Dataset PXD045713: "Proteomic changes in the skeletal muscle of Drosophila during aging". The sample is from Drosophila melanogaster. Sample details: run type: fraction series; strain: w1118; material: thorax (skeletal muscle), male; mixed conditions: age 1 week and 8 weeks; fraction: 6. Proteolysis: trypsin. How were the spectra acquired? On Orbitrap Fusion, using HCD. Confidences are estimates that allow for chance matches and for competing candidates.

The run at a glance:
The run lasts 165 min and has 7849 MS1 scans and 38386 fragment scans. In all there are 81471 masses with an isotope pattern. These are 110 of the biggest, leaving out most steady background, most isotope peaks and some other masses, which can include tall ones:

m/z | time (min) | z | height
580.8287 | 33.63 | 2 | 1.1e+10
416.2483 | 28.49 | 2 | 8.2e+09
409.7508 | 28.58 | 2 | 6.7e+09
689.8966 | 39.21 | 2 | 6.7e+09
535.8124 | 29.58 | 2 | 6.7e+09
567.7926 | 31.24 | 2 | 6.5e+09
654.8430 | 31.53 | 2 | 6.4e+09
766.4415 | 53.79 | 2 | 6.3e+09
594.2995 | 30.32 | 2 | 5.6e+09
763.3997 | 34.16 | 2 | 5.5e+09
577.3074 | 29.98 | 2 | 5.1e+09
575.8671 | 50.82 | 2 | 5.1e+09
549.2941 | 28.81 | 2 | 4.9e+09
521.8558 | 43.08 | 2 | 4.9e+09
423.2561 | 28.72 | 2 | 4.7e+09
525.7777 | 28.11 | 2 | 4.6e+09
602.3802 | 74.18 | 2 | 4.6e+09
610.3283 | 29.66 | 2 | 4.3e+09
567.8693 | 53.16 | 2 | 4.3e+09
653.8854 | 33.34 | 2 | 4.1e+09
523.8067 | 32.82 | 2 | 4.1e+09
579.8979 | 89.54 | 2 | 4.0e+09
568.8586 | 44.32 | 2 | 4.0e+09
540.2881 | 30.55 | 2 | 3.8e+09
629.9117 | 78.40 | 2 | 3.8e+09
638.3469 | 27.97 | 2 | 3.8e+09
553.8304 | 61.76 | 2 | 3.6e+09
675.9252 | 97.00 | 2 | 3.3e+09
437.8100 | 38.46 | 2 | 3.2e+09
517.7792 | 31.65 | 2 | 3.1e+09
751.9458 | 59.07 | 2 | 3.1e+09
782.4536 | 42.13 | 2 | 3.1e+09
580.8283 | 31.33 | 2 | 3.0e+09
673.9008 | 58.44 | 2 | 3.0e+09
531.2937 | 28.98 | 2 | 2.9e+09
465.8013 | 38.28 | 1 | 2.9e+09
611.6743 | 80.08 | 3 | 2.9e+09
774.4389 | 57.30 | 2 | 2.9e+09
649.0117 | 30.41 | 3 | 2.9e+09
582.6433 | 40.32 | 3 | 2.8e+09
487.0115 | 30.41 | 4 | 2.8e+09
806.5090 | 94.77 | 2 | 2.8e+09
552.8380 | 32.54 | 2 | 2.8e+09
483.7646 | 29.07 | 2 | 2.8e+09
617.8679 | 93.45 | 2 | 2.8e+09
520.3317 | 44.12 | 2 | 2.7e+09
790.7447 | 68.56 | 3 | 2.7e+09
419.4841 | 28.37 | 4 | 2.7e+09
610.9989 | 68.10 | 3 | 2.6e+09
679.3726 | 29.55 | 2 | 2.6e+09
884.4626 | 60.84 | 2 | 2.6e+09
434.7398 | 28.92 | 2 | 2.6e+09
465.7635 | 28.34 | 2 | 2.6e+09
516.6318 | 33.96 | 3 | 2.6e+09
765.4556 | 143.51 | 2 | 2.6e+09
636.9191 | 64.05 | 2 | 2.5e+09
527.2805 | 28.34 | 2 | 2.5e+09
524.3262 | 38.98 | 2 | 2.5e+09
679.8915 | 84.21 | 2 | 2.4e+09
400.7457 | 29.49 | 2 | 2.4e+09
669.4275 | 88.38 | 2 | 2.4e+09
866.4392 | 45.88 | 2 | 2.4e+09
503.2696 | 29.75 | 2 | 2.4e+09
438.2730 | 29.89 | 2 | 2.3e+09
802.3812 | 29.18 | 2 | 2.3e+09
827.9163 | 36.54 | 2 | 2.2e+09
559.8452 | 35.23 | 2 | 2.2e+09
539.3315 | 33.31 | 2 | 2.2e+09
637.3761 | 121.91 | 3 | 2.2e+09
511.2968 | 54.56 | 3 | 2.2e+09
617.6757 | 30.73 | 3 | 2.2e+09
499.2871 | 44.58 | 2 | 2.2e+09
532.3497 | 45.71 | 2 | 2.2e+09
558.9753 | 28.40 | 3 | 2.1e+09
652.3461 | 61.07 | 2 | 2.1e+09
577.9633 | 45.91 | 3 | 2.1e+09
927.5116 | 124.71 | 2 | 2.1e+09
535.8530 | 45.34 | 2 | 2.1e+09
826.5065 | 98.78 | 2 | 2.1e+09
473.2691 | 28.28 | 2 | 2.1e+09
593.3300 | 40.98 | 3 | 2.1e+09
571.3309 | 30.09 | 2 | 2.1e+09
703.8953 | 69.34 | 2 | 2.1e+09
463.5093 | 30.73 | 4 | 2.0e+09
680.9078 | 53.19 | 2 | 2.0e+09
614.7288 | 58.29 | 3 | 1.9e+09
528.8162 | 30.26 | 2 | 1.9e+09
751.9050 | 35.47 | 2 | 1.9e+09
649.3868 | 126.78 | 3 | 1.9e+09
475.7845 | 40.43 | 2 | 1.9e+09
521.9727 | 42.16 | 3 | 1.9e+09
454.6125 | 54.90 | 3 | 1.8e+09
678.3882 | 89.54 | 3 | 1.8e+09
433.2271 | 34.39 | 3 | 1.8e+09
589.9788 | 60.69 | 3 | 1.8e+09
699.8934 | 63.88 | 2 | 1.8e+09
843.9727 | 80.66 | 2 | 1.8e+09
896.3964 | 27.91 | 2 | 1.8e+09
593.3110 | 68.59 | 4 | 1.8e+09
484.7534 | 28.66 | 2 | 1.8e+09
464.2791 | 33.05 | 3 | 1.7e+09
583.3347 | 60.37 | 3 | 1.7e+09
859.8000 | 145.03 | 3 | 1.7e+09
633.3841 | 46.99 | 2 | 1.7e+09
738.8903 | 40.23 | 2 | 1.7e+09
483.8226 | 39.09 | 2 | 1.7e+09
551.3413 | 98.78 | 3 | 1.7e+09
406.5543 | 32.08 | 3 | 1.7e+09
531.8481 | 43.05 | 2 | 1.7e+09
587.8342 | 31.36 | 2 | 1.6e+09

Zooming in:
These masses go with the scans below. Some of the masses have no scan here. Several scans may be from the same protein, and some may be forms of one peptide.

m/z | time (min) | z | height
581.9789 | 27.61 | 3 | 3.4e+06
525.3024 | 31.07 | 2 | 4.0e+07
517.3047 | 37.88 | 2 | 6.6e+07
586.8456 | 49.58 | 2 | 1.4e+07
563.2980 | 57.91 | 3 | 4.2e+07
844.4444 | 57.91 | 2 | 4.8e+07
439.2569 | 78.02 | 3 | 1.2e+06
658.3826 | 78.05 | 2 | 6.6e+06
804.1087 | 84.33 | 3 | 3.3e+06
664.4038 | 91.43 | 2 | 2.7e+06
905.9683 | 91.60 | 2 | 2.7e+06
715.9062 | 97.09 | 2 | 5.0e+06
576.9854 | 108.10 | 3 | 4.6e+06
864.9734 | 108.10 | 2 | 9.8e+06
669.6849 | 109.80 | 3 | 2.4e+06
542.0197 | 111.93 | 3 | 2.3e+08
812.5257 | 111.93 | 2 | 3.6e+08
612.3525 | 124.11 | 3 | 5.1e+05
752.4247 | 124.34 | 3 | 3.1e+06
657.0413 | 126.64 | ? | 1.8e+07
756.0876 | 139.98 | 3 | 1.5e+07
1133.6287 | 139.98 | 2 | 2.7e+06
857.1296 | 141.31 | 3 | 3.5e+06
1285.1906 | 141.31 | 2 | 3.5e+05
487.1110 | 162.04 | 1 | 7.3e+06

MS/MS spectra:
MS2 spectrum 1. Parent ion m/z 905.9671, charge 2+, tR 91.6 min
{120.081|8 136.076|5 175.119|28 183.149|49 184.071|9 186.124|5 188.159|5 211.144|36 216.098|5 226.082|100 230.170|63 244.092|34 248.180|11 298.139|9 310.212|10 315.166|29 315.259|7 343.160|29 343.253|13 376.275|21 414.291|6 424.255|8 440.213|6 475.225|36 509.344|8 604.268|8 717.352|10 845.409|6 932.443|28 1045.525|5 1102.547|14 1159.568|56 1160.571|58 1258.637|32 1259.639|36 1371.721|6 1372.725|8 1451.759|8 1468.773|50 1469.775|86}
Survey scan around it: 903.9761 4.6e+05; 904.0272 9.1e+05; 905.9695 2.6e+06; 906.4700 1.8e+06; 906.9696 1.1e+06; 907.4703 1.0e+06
Proposed peptide: (+42.01)-SNVPIVGGISQLEGNER
How sure: 99%
Other contenders: n/a
Source protein: GEO08281p1 (Dmel\CG8066, Q9VFI3)
Fragment assignments:
175.119 → y1+
183.149 → internal PI-CO
211.144 → internal PI
216.098 → a2+
226.082 → b2-H2O+
244.092 → b2+
310.212 → internal VPI
315.166 → a3+
343.160 → b3+
424.255 → internal NVPI
440.213 → b4+
475.225 → y4+
604.268 → y5+
717.352 → y6+
845.409 → y7+
932.443 → y8+
1045.525 → y9+
1102.547 → y10+
1159.568 → y11+
1160.571 → y11+ 13C
1258.637 → y12+
1259.639 → y12+ 13C
1371.721 → y13+
1372.725 → y13+ 13C
1451.759 → y14-NH3+
1468.773 → y14+
1469.775 → y14+ 13C

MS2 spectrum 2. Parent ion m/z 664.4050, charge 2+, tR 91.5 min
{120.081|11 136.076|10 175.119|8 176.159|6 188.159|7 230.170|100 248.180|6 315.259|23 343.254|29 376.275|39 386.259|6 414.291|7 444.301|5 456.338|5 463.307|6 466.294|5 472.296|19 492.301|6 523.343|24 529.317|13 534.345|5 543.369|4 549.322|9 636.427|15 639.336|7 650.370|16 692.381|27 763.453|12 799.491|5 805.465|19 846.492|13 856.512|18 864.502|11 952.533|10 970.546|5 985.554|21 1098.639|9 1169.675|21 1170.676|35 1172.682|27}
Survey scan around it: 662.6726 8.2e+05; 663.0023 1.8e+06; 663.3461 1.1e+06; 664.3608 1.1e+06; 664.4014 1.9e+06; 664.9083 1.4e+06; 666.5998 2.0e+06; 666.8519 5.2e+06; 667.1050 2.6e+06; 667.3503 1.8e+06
Proposed peptide: (+229.16)-IEGYLFK(+229.16)
How sure: 99%
Other contenders: n/a
Source protein: Centaurin beta 1A (CenB1A, Q9VCQ6)
Fragment assignments:
120.081 → immonium F
136.076 → immonium Y
230.170 → tag ion
315.259 → a1+
343.254 → b1+
376.275 → y1+
444.301 → a2+
472.296 → b2+
523.343 → y2+
529.317 → b3+
636.427 → y3+
692.381 → b4+
799.491 → y4+
805.465 → b5+
856.512 → y5+
952.533 → b6+
985.554 → y6+

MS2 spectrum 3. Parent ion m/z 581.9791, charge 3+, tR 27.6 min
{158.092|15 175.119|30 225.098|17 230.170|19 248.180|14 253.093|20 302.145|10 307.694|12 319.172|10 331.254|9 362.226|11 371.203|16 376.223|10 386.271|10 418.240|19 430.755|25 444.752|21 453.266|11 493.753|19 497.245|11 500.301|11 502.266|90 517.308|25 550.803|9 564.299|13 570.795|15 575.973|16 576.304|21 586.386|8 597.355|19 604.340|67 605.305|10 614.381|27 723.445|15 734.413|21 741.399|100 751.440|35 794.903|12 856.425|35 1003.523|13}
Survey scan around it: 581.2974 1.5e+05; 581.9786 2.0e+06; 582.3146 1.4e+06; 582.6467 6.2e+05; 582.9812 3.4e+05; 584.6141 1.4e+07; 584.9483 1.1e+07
Proposed peptide: (+229.16)-RVEHHDHSVVSGR
How sure: 99%
Other contenders: n/a
Source protein: Putative apoptosis-inducing factor 1, mitochondrial (AIF, Q9VQ79)
Fragment assignments:
158.092 → y1-NH3+
175.119 → y1+
225.098 → internal HS
230.170 → tag ion
253.093 → internal HD
302.145 → y3-NH3+
307.694 → b3++
319.172 → y3+
371.203 → y7++
376.223 → b4++
386.271 → b1+
418.240 → y4+
444.752 → b5++
493.753 → b6-NH3++
497.245 → y9++
502.266 → b6++
517.308 → y5+
570.795 → b7++
575.973 → precursor-H2O+++
576.304 → precursor-NH3+++
586.386 → a3+
597.355 → b3-NH3+
604.340 → y6+
605.305 → b8-H2O++
614.381 → b3+
723.445 → a4+
734.413 → b4-NH3+
741.399 → y7+
751.440 → b4+
856.425 → y8+
1003.523 → b6+

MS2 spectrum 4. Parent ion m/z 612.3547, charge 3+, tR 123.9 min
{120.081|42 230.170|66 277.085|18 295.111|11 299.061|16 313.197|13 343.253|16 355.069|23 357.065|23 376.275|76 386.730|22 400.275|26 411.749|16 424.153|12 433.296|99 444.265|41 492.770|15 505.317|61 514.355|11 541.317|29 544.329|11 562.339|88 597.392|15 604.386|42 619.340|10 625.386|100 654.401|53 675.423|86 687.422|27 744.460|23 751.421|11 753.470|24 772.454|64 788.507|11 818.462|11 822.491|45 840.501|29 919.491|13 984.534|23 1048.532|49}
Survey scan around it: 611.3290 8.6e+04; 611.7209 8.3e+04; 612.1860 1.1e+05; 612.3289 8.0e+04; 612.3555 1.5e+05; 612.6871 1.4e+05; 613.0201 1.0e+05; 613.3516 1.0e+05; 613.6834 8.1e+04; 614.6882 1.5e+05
Proposed peptide: (+229.16)-VDPLVSLMM(+15.99)VEK(+229.16)
How sure: 95%
Other contenders: n/a
Source protein: 26S proteasome regulatory subunit 8 (Rpt6, O18413)
Fragment assignments:
230.170 → tag ion
376.275 → y1+
444.265 → b2+
505.317 → y2+
541.317 → b3+
604.386 → y3+
654.401 → b4+
687.422 → y4-CH4SO+
751.421 → y4+
753.470 → b5+
818.462 → y5-CH4SO+
822.491 → b6-H2O+
840.501 → b6+
Apparently also in the isolation window: (+229.16)-LGPQFM(+15.99)EILEGK(+229.16)/3 at m/z 612.68, with b2+ 400.275, y2+ 433.296, y3+ 562.339, b4+ 625.386, y4+ 675.423, b5+ 772.454, y5+ 788.507, b6+ 919.491, b7+ 1048.532

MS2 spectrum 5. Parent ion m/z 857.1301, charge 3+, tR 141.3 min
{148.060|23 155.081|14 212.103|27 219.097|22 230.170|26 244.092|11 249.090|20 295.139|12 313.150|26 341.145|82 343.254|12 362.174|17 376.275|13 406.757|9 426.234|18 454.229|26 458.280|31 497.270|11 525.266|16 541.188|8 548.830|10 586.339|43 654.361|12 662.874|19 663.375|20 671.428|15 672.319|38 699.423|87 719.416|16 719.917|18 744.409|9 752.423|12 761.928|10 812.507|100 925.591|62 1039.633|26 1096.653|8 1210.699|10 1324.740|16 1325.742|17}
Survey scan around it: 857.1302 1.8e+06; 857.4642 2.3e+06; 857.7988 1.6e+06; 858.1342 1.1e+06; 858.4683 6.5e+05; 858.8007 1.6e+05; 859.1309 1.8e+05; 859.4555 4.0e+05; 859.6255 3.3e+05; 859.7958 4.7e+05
Proposed peptide: (+229.16)-LDQILLNGNNITM(+15.99)LVPGGELAE
How sure: 99%
Other contenders: n/a
Source protein: U6 snRNA-associated Sm-like protein LSm5 (BcDNA:RE60135, Q9VRT7)
Fragment assignments:
148.060 → y1+
155.081 → internal PG
212.103 → internal PGG
219.097 → y2+
230.170 → tag ion
244.092 → internal DQ
249.090 → internal TM(+15.99)
341.145 → internal PGGE
343.254 → b1+
362.174 → internal ITM(+15.99)
454.229 → internal PGGEL
458.280 → b2+
525.266 → internal PGGELA
586.339 → b3+
671.428 → a4+
672.319 → y7+
699.423 → b4+
812.507 → b5+
925.591 → b6+
1039.633 → b7+
1096.653 → b8+
1210.699 → b9+
1324.740 → b10+
1325.742 → b10+ 13C

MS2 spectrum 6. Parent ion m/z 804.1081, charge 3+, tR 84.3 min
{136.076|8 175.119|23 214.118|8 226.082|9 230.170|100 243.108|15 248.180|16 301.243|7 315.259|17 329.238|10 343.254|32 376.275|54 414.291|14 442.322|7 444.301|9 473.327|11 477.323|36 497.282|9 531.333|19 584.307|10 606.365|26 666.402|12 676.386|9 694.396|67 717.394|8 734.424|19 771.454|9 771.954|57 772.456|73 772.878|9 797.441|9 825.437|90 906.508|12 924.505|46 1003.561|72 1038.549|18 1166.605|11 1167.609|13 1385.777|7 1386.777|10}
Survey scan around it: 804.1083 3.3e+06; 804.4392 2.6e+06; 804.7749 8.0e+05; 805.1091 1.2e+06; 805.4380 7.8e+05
Proposed peptide: (+229.16)-ITSYMVNQLQPTAQETK(+229.16)
How sure: 99%
Other contenders: n/a
Source protein: CG15717-PA (Dmel\CG15717, Q9VYG8)
Fragment assignments:
136.076 → immonium Y
214.118 → internal VN
230.170 → tag ion
243.108 → internal NQ
315.259 → a1+
343.254 → b1+
376.275 → y1+
444.301 → b2+
477.323 → y2+
531.333 → b3+
606.365 → y3+
666.402 → a4+
676.386 → b4-H2O+
694.396 → b4+
717.394 → y4-NH3+
734.424 → y4+
797.441 → a5+
825.437 → b5+
906.508 → y6+
924.505 → b6+
1003.561 → y7+
1038.549 → b7+
1166.605 → b8+
1167.609 → b8+ 13C

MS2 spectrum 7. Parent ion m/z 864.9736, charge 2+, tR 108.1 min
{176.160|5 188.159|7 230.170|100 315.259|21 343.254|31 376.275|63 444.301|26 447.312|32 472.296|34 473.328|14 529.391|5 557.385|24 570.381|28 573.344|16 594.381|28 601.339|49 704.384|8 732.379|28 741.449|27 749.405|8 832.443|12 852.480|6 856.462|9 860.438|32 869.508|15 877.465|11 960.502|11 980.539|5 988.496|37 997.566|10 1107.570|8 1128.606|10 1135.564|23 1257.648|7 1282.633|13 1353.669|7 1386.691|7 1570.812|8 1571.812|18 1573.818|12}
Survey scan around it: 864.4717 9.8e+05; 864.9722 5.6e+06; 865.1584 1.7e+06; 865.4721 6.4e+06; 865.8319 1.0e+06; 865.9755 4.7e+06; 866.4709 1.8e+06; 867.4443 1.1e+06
Proposed peptide: (+229.16)-LEEMQQFFAK(+229.16)
How sure: 99%
Other contenders: n/a
Source protein: glutamyl aminopeptidase (CG8775, Q86P55)
Fragment assignments:
230.170 → tag ion
315.259 → a1+
343.254 → b1+
376.275 → y1+
444.301 → a2+
447.312 → y2+
472.296 → b2+
573.344 → a3+
594.381 → y3+
601.339 → b3+
704.384 → a4+
732.379 → b4+
741.449 → y4+
832.443 → a5+
852.480 → y5-NH3+
856.462 → precursor-NH3++
860.438 → b5+
869.508 → y5+
960.502 → a6+
980.539 → y6-NH3+
988.496 → b6+
997.566 → y6+
1107.570 → a7+
1128.606 → y7+
1135.564 → b7+
1257.648 → y8+
1282.633 → b8+
1353.669 → b9+
1386.691 → y9+

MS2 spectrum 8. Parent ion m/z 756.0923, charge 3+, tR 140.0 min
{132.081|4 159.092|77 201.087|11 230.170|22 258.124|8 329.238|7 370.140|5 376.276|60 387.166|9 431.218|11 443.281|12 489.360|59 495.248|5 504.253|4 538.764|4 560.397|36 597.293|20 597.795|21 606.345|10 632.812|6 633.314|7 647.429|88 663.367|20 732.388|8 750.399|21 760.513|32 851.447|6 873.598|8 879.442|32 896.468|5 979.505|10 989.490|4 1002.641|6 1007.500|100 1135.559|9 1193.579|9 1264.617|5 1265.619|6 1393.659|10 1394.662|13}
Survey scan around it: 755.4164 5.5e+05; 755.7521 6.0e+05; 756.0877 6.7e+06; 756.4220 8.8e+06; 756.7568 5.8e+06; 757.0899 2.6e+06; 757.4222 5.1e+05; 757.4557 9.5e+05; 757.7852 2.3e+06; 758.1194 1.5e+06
Proposed peptide: (+229.16)-VNYGSEQWAELISALK(+229.16)
How sure: 90%
Other contenders: n/a
Source protein: glutamyl aminopeptidase (CG8775, Q86P55)
Fragment assignments:
159.092 → immonium W
201.087 → internal AE
230.170 → tag ion
258.124 → internal WA
329.238 → b1+
376.276 → y1+
387.166 → internal WAE
443.281 → b2+
489.360 → y2+
560.397 → y3+
606.345 → b3+
647.429 → y4+
663.367 → b4+
732.388 → b5-H2O+
750.399 → b5+
760.513 → y5+
851.447 → a6+
873.598 → y6+
879.442 → b6+
979.505 → a7+
989.490 → b7-H2O+
1002.641 → y7+
1007.500 → b7+
1193.579 → b8+
1264.617 → b9+
1265.619 → b9+ 13C
1393.659 → b10+
1394.662 → b10+ 13C

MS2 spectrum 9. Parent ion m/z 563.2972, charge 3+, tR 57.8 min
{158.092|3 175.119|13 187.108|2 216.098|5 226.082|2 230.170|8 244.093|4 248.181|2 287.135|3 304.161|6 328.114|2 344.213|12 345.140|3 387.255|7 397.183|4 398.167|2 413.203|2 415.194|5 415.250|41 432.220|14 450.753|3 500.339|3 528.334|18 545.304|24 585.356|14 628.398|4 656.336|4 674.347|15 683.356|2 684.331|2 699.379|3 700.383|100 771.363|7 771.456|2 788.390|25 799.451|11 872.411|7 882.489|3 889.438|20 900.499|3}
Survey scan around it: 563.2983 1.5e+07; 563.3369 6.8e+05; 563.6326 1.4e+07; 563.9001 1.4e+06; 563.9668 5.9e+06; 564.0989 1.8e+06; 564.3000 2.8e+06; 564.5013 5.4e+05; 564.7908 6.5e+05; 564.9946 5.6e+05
Proposed peptide: (+229.16)-NALGDVTNELQER
How sure: 99%
Other contenders: n/a
Source protein: Stromal interaction molecule homolog (Stim, P83094)
Fragment assignments:
158.092 → y1-NH3+
175.119 → y1+
216.098 → internal TN
226.082 → internal NE-H2O
230.170 → tag ion
244.093 → internal NE
287.135 → y2-NH3+
304.161 → y2+
344.213 → b1+
345.140 → internal TNE
387.255 → a2+
415.194 → y3-NH3+
415.250 → b2+
432.220 → y3+
500.339 → a3+
528.334 → b3+
545.304 → y4+
585.356 → b4+
656.336 → y5-H2O+
674.347 → y5+
683.356 → b5-NH3+
700.383 → b5+
771.363 → y6-NH3+
771.456 → a6+
788.390 → y6+
799.451 → b6+
872.411 → y7-NH3+
882.489 → b7-H2O+
889.438 → y7+
900.499 → b7+

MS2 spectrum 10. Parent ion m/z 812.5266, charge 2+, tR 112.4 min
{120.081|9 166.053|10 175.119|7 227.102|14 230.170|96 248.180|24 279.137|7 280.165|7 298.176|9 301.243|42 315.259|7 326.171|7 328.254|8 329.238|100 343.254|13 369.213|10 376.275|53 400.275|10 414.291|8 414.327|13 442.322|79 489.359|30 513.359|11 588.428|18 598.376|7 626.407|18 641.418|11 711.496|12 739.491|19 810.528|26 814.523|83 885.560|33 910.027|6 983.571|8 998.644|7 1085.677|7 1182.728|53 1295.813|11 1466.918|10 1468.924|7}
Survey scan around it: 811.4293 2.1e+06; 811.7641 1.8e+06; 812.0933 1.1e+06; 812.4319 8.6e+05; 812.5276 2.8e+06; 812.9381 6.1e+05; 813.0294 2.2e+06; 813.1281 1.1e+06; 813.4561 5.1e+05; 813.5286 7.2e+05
Proposed peptide: (+229.16)-VLPSIAPEVLK(+229.16)
How sure: 99%
Other contenders: n/a
Source protein: Prohibitin 1 (Phb1, P24156)
Fragment assignments:
227.102 → internal PE
230.170 → tag ion
280.165 → internal LPS-H2O
298.176 → internal LPS
301.243 → a1+
326.171 → internal PEV
329.238 → b1+
369.213 → internal PSIA
376.275 → y1+
414.327 → a2+
442.322 → b2+
489.359 → y2+
588.428 → y3+
626.407 → b4+
711.496 → a5+
739.491 → b5+
810.528 → b6+
814.523 → y5+
885.560 → y6+
998.644 → y7+
1085.677 → y8+
1182.728 → y9+
1295.813 → y10+

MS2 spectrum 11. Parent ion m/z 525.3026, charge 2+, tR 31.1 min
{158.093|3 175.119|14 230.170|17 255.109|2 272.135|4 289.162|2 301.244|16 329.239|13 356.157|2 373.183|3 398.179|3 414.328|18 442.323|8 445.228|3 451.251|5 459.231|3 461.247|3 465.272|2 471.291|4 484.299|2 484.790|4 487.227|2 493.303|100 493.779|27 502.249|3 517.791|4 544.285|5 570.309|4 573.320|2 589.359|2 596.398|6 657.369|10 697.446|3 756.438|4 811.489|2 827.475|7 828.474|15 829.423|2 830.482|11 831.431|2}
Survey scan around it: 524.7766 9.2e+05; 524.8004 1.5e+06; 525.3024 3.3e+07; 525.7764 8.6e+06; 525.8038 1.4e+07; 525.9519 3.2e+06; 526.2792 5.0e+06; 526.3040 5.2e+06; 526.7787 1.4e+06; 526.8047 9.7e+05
Proposed peptide: (+229.16)-VIM(+15.99)ATNR
How sure: 65%
Other contenders: (+229.16)-VLM(+15.99)ATNR 35%
These differ only by I and L, which have the same mass.
Source protein: 26S proteasome regulatory subunit 8 (Rpt6, O18413) (or a close relative)
Fragment assignments for the first candidate:
158.093 → y1-NH3+
175.119 → y1+
230.170 → tag ion
272.135 → y2-NH3+
289.162 → y2+
301.244 → a1+
329.239 → b1+
373.183 → y3-NH3+
414.328 → a2+
442.323 → b2+
461.247 → y4+
493.303 → precursor-CH4SO++
544.285 → y5-CH4SO+
589.359 → b3+
596.398 → b4-CH4SO+
657.369 → y6-CH4SO+
697.446 → b5-CH4SO+
811.489 → b6-CH4SO+

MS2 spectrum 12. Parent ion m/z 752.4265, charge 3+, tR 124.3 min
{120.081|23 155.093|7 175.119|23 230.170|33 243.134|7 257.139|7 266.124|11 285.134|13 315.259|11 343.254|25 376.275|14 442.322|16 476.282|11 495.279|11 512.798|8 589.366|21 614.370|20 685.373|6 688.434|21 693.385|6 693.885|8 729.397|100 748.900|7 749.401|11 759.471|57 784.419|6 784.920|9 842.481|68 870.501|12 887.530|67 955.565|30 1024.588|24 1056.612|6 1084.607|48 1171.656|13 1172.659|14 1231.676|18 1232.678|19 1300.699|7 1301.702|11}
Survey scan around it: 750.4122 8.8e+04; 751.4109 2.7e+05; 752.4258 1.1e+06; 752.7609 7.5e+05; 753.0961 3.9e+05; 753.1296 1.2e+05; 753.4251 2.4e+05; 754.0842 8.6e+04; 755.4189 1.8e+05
Proposed peptide: (+229.16)-LVGDDLLEFHQAVLSTLR
How sure: 99%
Other contenders: n/a
Source protein: RIM-binding protein, isoform F (Rbp, A0A0B4JDC9)
Fragment assignments:
120.081 → immonium F
175.119 → y1+
230.170 → tag ion
243.134 → internal LE
257.139 → internal FH-CO
266.124 → internal HQ
285.134 → internal FH
315.259 → a1+
343.254 → b1+
442.322 → b2+
476.282 → y4+
512.798 → y9++
589.366 → y5+
614.370 → b4+
688.434 → y6+
729.397 → b5+
748.900 → b11++
749.401 → b11++ 13C
759.471 → y7+
784.419 → b12++
784.920 → b12++ 13C
842.481 → b6+
870.501 → y8-NH3+
887.530 → y8+
955.565 → b7+
1024.588 → y9+
1056.612 → a8+
1084.607 → b8+
1171.656 → y10+
1172.659 → y10+ 13C
1231.676 → b9+
1232.678 → b9+ 13C
1300.699 → y11+
1301.702 → y11+ 13C

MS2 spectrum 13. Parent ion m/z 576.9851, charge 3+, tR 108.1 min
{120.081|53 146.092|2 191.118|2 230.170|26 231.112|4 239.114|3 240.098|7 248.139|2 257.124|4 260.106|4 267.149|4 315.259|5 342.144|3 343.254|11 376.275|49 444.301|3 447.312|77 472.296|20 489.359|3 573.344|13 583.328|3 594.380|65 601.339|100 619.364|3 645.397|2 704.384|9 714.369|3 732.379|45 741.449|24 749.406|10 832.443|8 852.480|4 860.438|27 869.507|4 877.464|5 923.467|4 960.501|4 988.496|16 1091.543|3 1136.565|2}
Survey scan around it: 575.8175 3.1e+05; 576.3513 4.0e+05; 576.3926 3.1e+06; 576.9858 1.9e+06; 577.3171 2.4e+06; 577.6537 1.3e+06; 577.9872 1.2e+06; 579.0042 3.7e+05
Same neutral mass as scan 7, at another charge and at about the same time. Shared peaks include scan 7's b4+, b5+, b6+, y1+, y2+, y3+, y4+ and y5+.
Proposed peptide: (+229.16)-LEEMQQFFAK(+229.16)
How sure: 99%
Other contenders: n/a
Source protein: glutamyl aminopeptidase (CG8775, Q86P55)
Fragment assignments:
120.081 → immonium F
230.170 → tag ion
257.124 → internal QQ
260.106 → internal MQ
315.259 → a1+
343.254 → b1+
376.275 → y1+
444.301 → a2+
447.312 → y2+
472.296 → b2+
573.344 → a3+
583.328 → b3-H2O+
594.380 → y3+
601.339 → b3+
704.384 → a4+
714.369 → b4-H2O+
732.379 → b4+
741.449 → y4+
832.443 → a5+
852.480 → y5-NH3+
860.438 → b5+
869.507 → y5+
960.501 → a6+
988.496 → b6+

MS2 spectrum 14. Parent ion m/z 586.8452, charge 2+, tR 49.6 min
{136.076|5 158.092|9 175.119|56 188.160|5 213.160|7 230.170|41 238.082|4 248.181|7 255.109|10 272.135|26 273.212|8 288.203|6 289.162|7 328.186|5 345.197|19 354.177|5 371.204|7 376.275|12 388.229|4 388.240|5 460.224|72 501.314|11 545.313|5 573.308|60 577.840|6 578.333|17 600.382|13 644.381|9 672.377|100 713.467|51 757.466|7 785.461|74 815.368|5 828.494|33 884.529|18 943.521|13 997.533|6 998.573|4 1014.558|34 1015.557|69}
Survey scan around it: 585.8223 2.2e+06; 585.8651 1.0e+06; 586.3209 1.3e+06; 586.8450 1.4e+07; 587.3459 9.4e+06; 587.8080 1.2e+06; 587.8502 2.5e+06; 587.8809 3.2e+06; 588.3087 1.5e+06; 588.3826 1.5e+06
Proposed peptide: (+229.16)-DDIVLVNR
How sure: 99%
Other contenders: n/a
Source protein: SURF1-like protein (Surf1, Q9U4F3)
Fragment assignments:
158.092 → y1-NH3+
175.119 → y1+
213.160 → internal IV
230.170 → tag ion
272.135 → y2-NH3+
289.162 → y2+
328.186 → internal DIV
345.197 → b1+
371.204 → y3-NH3+
388.229 → y3+
460.224 → b2+
501.314 → y4+
545.313 → a3+
573.308 → b3+
577.840 → precursor-H2O++
578.333 → precursor-NH3++
600.382 → y5+
644.381 → a4+
672.377 → b4+
713.467 → y6+
757.466 → a5+
785.461 → b5+
828.494 → y7+
884.529 → b6+
998.573 → b7+

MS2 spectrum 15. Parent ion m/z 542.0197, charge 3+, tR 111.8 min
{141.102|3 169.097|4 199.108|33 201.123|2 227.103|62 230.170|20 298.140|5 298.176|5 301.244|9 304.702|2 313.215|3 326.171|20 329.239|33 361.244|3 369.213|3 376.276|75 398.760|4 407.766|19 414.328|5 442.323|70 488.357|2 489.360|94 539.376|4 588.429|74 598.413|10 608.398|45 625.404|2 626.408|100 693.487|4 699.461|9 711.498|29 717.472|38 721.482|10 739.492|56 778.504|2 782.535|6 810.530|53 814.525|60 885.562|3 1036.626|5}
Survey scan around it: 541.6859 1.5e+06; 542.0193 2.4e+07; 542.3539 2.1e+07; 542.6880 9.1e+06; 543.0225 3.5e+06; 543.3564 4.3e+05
The same neutral mass as scan 10, in a different charge state. Shared peaks include scan 10's b4+, b5+, b6+, y1+, y2+, y3+, y5+ and y6+.
Proposed peptide: (+229.16)-VLPSIAPEVLK(+229.16)
How sure: 99%
Other contenders: n/a
Source protein: Prohibitin 1 (Phb1, P24156)
Fragment assignments:
141.102 → internal AP-CO
169.097 → internal AP
199.108 → internal PE-CO
201.123 → internal SI
227.103 → internal PE
230.170 → tag ion
298.140 → internal APE
298.176 → internal LPS
301.244 → a1+
326.171 → internal PEV
329.239 → b1+
369.213 → internal PSIA
376.276 → y1+
398.760 → y5-H2O++
407.766 → y5++
414.328 → a2+
442.323 → b2+
489.360 → y2+
539.376 → b3+
588.429 → y3+
598.413 → a4+
608.398 → b4-H2O+
626.408 → b4+
699.461 → y4-H2O+
711.498 → a5+
717.472 → y4+
721.482 → b5-H2O+
739.492 → b5+
782.535 → a6+
810.530 → b6+
814.525 → y5+
885.562 → y6+
1036.626 → b8+

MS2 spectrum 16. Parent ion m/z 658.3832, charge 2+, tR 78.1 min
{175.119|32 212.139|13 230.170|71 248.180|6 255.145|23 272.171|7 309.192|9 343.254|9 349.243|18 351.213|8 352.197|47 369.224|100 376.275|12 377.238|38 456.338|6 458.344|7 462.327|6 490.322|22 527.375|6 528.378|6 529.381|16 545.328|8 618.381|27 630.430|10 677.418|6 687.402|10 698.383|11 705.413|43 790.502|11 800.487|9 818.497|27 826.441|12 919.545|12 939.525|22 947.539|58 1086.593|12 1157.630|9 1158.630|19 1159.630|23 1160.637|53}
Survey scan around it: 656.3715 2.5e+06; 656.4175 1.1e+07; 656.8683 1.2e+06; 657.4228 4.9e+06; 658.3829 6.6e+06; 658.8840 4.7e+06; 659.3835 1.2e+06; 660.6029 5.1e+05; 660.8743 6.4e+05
Proposed peptide: (+229.16)-FLQSLEPPR
How sure: 99%
Other contenders: n/a
Source protein: Large ribosomal subunit protein mL45 (mRpL45, Q9VCX3)
Fragment assignments:
175.119 → y1+
230.170 → tag ion
255.145 → y2-NH3+
272.171 → y2+
349.243 → a1+
351.213 → y3-H2O+
352.197 → y3-NH3+
369.224 → y3+
377.238 → b1+
462.327 → a2+
490.322 → b2+
618.381 → b3+
677.418 → a4+
687.402 → b4-H2O+
698.383 → y6+
705.413 → b4+
790.502 → a5+
800.487 → b5-H2O+
818.497 → b5+
826.441 → y7+
919.545 → a6+
939.525 → y8+
947.539 → b6+

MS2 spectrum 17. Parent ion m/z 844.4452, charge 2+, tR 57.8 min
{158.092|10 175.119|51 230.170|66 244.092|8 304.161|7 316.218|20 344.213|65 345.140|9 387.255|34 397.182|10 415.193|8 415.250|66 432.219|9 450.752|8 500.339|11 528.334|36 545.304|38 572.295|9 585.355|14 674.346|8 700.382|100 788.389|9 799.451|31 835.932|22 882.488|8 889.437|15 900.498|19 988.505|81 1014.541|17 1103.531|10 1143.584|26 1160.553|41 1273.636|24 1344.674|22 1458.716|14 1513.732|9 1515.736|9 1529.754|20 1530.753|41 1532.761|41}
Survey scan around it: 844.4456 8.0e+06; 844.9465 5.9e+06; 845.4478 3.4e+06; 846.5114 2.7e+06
Same neutral mass as scan 9, in a different charge state and at about the same time. The peaks in common include that scan's b7+, y1+, y2+, y3+, y4+, y5+, y6+ and y7+.
Proposed peptide: (+229.16)-NALGDVTNELQER
How sure: 99%
Other contenders: n/a
Source protein: Stromal interaction molecule homolog (Stim, P83094)
Fragment assignments:
158.092 → y1-NH3+
175.119 → y1+
230.170 → tag ion
244.092 → internal NE
304.161 → y2+
316.218 → a1+
344.213 → b1+
345.140 → internal TNE
387.255 → a2+
415.193 → y3-NH3+
415.250 → b2+
432.219 → y3+
500.339 → a3+
528.334 → b3+
545.304 → y4+
585.355 → b4+
674.346 → y5+
700.382 → b5+
788.389 → y6+
799.451 → b6+
835.932 → precursor-NH3++
882.488 → b7-H2O+
889.437 → y7+
900.498 → b7+
988.505 → y8+
1014.541 → b8+
1103.531 → y9+
1143.584 → b9+
1160.553 → y10+
1273.636 → y11+
1344.674 → y12+

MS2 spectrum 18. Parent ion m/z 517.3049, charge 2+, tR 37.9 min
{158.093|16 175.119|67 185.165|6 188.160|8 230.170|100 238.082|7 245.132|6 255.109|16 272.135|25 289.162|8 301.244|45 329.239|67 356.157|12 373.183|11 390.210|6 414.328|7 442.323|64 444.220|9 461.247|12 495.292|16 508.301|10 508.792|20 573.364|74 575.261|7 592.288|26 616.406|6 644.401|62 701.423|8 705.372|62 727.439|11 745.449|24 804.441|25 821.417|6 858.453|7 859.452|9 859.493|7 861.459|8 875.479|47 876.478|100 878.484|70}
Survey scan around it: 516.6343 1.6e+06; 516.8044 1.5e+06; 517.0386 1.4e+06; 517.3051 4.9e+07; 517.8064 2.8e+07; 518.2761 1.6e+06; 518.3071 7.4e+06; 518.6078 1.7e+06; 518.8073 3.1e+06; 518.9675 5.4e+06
Proposed peptide: (+229.16)-VIMATNR
How sure: 65%
Other contenders: (+229.16)-VLMATNR 35%
These differ only by I and L, which have the same mass.
Source protein: 26S proteasome regulatory subunit 8 (Rpt6, O18413) (or a close relative)
Fragment assignments for the first candidate:
158.093 → y1-NH3+
175.119 → y1+
230.170 → tag ion
245.132 → internal IM
272.135 → y2-NH3+
289.162 → y2+
301.244 → a1+
329.239 → b1+
373.183 → y3-NH3+
390.210 → y3+
414.328 → a2+
442.323 → b2+
444.220 → y4-NH3+
461.247 → y4+
508.301 → precursor-H2O++
508.792 → precursor-NH3++
573.364 → b3+
575.261 → y5-NH3+
592.288 → y5+
616.406 → a4+
644.401 → b4+
705.372 → y6+
727.439 → b5-H2O+
745.449 → b5+
859.493 → b6+

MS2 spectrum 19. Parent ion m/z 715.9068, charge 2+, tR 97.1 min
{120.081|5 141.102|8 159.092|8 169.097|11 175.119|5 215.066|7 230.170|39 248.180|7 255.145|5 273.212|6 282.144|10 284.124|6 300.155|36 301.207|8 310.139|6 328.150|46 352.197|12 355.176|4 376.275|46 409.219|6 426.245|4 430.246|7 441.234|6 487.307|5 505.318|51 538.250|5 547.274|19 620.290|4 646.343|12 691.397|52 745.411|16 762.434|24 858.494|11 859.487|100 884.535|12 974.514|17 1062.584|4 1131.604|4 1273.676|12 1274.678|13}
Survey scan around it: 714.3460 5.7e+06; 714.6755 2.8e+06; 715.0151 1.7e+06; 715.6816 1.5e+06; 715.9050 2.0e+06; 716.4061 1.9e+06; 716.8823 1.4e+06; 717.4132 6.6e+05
Proposed peptide: (+229.16)-AMDVVLFGPPR
How sure: 99%
Other contenders: n/a
Source protein: Stromal interaction molecule homolog (Stim, P83094)
Fragment assignments:
120.081 → immonium F
175.119 → y1+
230.170 → tag ion
255.145 → y2-NH3+
273.212 → a1+
301.207 → b1+
352.197 → y3-NH3+
409.219 → y4-NH3+
426.245 → y4+
547.274 → b3+
646.343 → b4+
745.411 → b5+
858.494 → b6+
884.535 → y8+
1062.584 → b8+

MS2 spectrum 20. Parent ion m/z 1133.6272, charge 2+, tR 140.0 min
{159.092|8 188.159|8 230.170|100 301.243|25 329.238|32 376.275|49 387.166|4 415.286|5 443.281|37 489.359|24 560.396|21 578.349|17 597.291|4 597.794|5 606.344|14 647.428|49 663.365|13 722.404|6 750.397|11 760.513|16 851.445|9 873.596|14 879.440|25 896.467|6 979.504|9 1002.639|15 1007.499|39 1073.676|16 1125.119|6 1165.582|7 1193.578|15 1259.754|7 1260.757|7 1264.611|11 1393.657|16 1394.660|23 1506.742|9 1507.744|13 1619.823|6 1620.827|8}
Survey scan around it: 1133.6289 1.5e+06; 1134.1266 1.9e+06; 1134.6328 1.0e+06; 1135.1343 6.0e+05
Same neutral mass as scan 8, at another charge and at about the same time. Shared peaks include scan 8's b10+, y1+, y2+, y3+, y4+, y5+, y6+ and y7+.
Proposed peptide: (+229.16)-VNYGSEQWAELISALK(+229.16)
How sure: 99%
Other contenders: n/a
Source protein: glutamyl aminopeptidase (CG8775, Q86P55)
Fragment assignments:
159.092 → immonium W
230.170 → tag ion
301.243 → a1+
329.238 → b1+
376.275 → y1+
387.166 → internal WAE
415.286 → a2+
443.281 → b2+
489.359 → y2+
560.396 → y3+
578.349 → a3+
606.344 → b3+
647.428 → y4+
663.365 → b4+
722.404 → a5+
750.397 → b5+
760.513 → y5+
851.445 → a6+
873.596 → y6+
879.440 → b6+
979.504 → a7+
1002.639 → y7+
1007.499 → b7+
1073.676 → y8+
1125.119 → precursor-NH3++
1165.582 → a8+
1193.578 → b8+
1259.754 → y9+
1260.757 → y9+ 13C
1264.611 → b9+
1393.657 → b10+
1394.660 → b10+ 13C
1506.742 → b11+
1507.744 → b11+ 13C
1619.823 → b12+
1620.827 → b12+ 13C

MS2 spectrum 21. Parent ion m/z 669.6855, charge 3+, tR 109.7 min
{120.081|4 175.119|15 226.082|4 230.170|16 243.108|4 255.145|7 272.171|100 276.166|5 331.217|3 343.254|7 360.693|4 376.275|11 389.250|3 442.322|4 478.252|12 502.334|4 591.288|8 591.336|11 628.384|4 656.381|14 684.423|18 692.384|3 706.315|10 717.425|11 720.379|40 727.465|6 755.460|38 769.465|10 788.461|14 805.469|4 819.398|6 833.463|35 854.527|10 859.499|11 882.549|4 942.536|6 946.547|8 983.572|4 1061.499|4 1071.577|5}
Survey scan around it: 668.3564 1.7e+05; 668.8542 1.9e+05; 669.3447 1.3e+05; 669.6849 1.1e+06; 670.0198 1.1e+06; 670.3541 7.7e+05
Proposed peptide: (+229.16)-TM(+15.99)LELINQLDGFDPR
How sure: 99%
Other contenders: n/a
Source protein: a variant or close relative of 26S proteasome regulatory subunit 8 (Rpt6, O18413)
Fragment assignments:
120.081 → immonium F
175.119 → y1+
230.170 → tag ion
243.108 → internal NQ
255.145 → y2-NH3+
272.171 → y2+
331.217 → b1+
478.252 → b2+
591.288 → y5+
591.336 → b3+
656.381 → b4-CH4SO+
692.384 → a4+
706.315 → y6+
720.379 → b4+
769.465 → b5-CH4SO+
805.469 → a5+
819.398 → y7+
833.463 → b5+
882.549 → b6-CH4SO+
946.547 → b6+
1061.499 → y9+

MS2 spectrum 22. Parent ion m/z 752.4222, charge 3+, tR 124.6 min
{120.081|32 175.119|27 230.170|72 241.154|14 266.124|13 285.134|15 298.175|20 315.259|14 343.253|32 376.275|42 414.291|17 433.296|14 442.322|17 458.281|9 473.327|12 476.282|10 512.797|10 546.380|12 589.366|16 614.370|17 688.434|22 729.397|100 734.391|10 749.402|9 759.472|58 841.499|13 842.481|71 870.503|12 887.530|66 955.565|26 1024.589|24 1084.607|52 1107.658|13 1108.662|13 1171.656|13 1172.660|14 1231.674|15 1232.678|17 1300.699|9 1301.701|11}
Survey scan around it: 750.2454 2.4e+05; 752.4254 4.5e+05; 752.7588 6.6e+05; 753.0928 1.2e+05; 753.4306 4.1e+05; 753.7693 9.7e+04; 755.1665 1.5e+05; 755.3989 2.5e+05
Same precursor as scan 12 and at about the same time. The peaks in common include scan 12's y5+, y6+, y7+, y8+, y9+, y9++, y10+ and y11+.
Proposed peptide: (+229.16)-LVGDDLLEFHQAVLSTLR
How sure: 99%
Other contenders: n/a
Source protein: RIM-binding protein, isoform F (Rbp, A0A0B4JDC9)
Fragment assignments:
120.081 → immonium F
175.119 → y1+
230.170 → tag ion
266.124 → internal HQ
285.134 → internal FH
315.259 → a1+
343.253 → b1+
442.322 → b2+
476.282 → y4+
512.797 → y9++
589.366 → y5+
614.370 → b4+
688.434 → y6+
729.397 → b5+
759.472 → y7+
842.481 → b6+
870.503 → y8-NH3+
887.530 → y8+
955.565 → b7+
1024.589 → y9+
1084.607 → b8+
1171.656 → y10+
1172.660 → y10+ 13C
1231.674 → b9+
1232.678 → b9+ 13C
1300.699 → y11+
1301.701 → y11+ 13C

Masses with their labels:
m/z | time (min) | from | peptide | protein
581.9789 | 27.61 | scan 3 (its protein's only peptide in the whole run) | (+229.16)-RVEHHDHSVVSGR | AIF (rests on one peptide)
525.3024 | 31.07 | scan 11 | (+229.16)-VIM(+15.99)ATNR (I or L uncertain) | Rpt6 (or a close relative)
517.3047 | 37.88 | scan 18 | (+229.16)-VIMATNR (I or L uncertain) | Rpt6 (or a close relative)
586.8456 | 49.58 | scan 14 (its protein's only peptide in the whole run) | (+229.16)-DDIVLVNR | Surf1 (rests on one peptide)
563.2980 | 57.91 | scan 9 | (+229.16)-NALGDVTNELQER | Stim
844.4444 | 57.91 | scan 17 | (+229.16)-NALGDVTNELQER | Stim
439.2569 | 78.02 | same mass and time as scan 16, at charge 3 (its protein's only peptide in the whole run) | (+229.16)-FLQSLEPPR | mRpL45 (rests on one peptide)
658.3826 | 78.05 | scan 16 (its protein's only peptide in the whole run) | (+229.16)-FLQSLEPPR | mRpL45 (rests on one peptide)
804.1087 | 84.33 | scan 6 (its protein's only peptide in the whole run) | (+229.16)-ITSYMVNQLQPTAQETK(+229.16) | CG15717-PA (Q9VYG8) (rests on one peptide)
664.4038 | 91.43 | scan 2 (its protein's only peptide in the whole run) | (+229.16)-IEGYLFK(+229.16) | CenB1A (rests on one peptide)
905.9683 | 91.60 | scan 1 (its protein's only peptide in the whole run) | (+42.01)-SNVPIVGGISQLEGNER | GEO08281p1 (Q9VFI3) (rests on one peptide)
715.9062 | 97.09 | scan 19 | (+229.16)-AMDVVLFGPPR | Stim
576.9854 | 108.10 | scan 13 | (+229.16)-LEEMQQFFAK(+229.16) | glutamyl aminopeptidase (Q86P55)
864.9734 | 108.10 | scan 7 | (+229.16)-LEEMQQFFAK(+229.16) | glutamyl aminopeptidase (Q86P55)
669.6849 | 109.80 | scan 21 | (+229.16)-TM(+15.99)LELINQLDGFDPR | a variant or close relative of Rpt6
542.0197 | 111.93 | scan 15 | (+229.16)-VLPSIAPEVLK(+229.16) | Phb1
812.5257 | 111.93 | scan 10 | (+229.16)-VLPSIAPEVLK(+229.16) | Phb1
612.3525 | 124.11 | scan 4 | (+229.16)-VDPLVSLMM(+15.99)VEK(+229.16) | Rpt6
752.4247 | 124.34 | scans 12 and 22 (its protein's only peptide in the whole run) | (+229.16)-LVGDDLLEFHQAVLSTLR | Rbp (rests on one peptide)
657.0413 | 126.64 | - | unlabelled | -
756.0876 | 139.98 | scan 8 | (+229.16)-VNYGSEQWAELISALK(+229.16) | glutamyl aminopeptidase (Q86P55)
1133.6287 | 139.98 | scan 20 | (+229.16)-VNYGSEQWAELISALK(+229.16) | glutamyl aminopeptidase (Q86P55)
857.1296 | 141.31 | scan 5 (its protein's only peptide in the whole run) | (+229.16)-LDQILLNGNNITM(+15.99)LVPGGELAE | U6 snRNA-associated Sm-like protein LSm5 (Q9VRT7) (rests on one peptide)
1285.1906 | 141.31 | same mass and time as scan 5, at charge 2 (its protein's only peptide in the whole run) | (+229.16)-LDQILLNGNNITM(+15.99)LVPGGELAE | U6 snRNA-associated Sm-like protein LSm5 (Q9VRT7) (rests on one peptide)
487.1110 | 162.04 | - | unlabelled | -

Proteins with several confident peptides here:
- Scans 4, 11, 18 and 21: 3 peptides of 26S proteasome regulatory subunit 8 (Rpt6, O18413) or of its close relatives.
- Scans 7, 8, 13 and 20: 2 peptides of glutamyl aminopeptidase (CG8775, Q86P55). These scans cover residues 700-715 and 977-986 of its 1036 residues.
- Scans 9, 17 and 19: 2 peptides of Stromal interaction molecule homolog (Stim, P83094). These scans cover residues 275-285 and 480-492 of its 570 residues.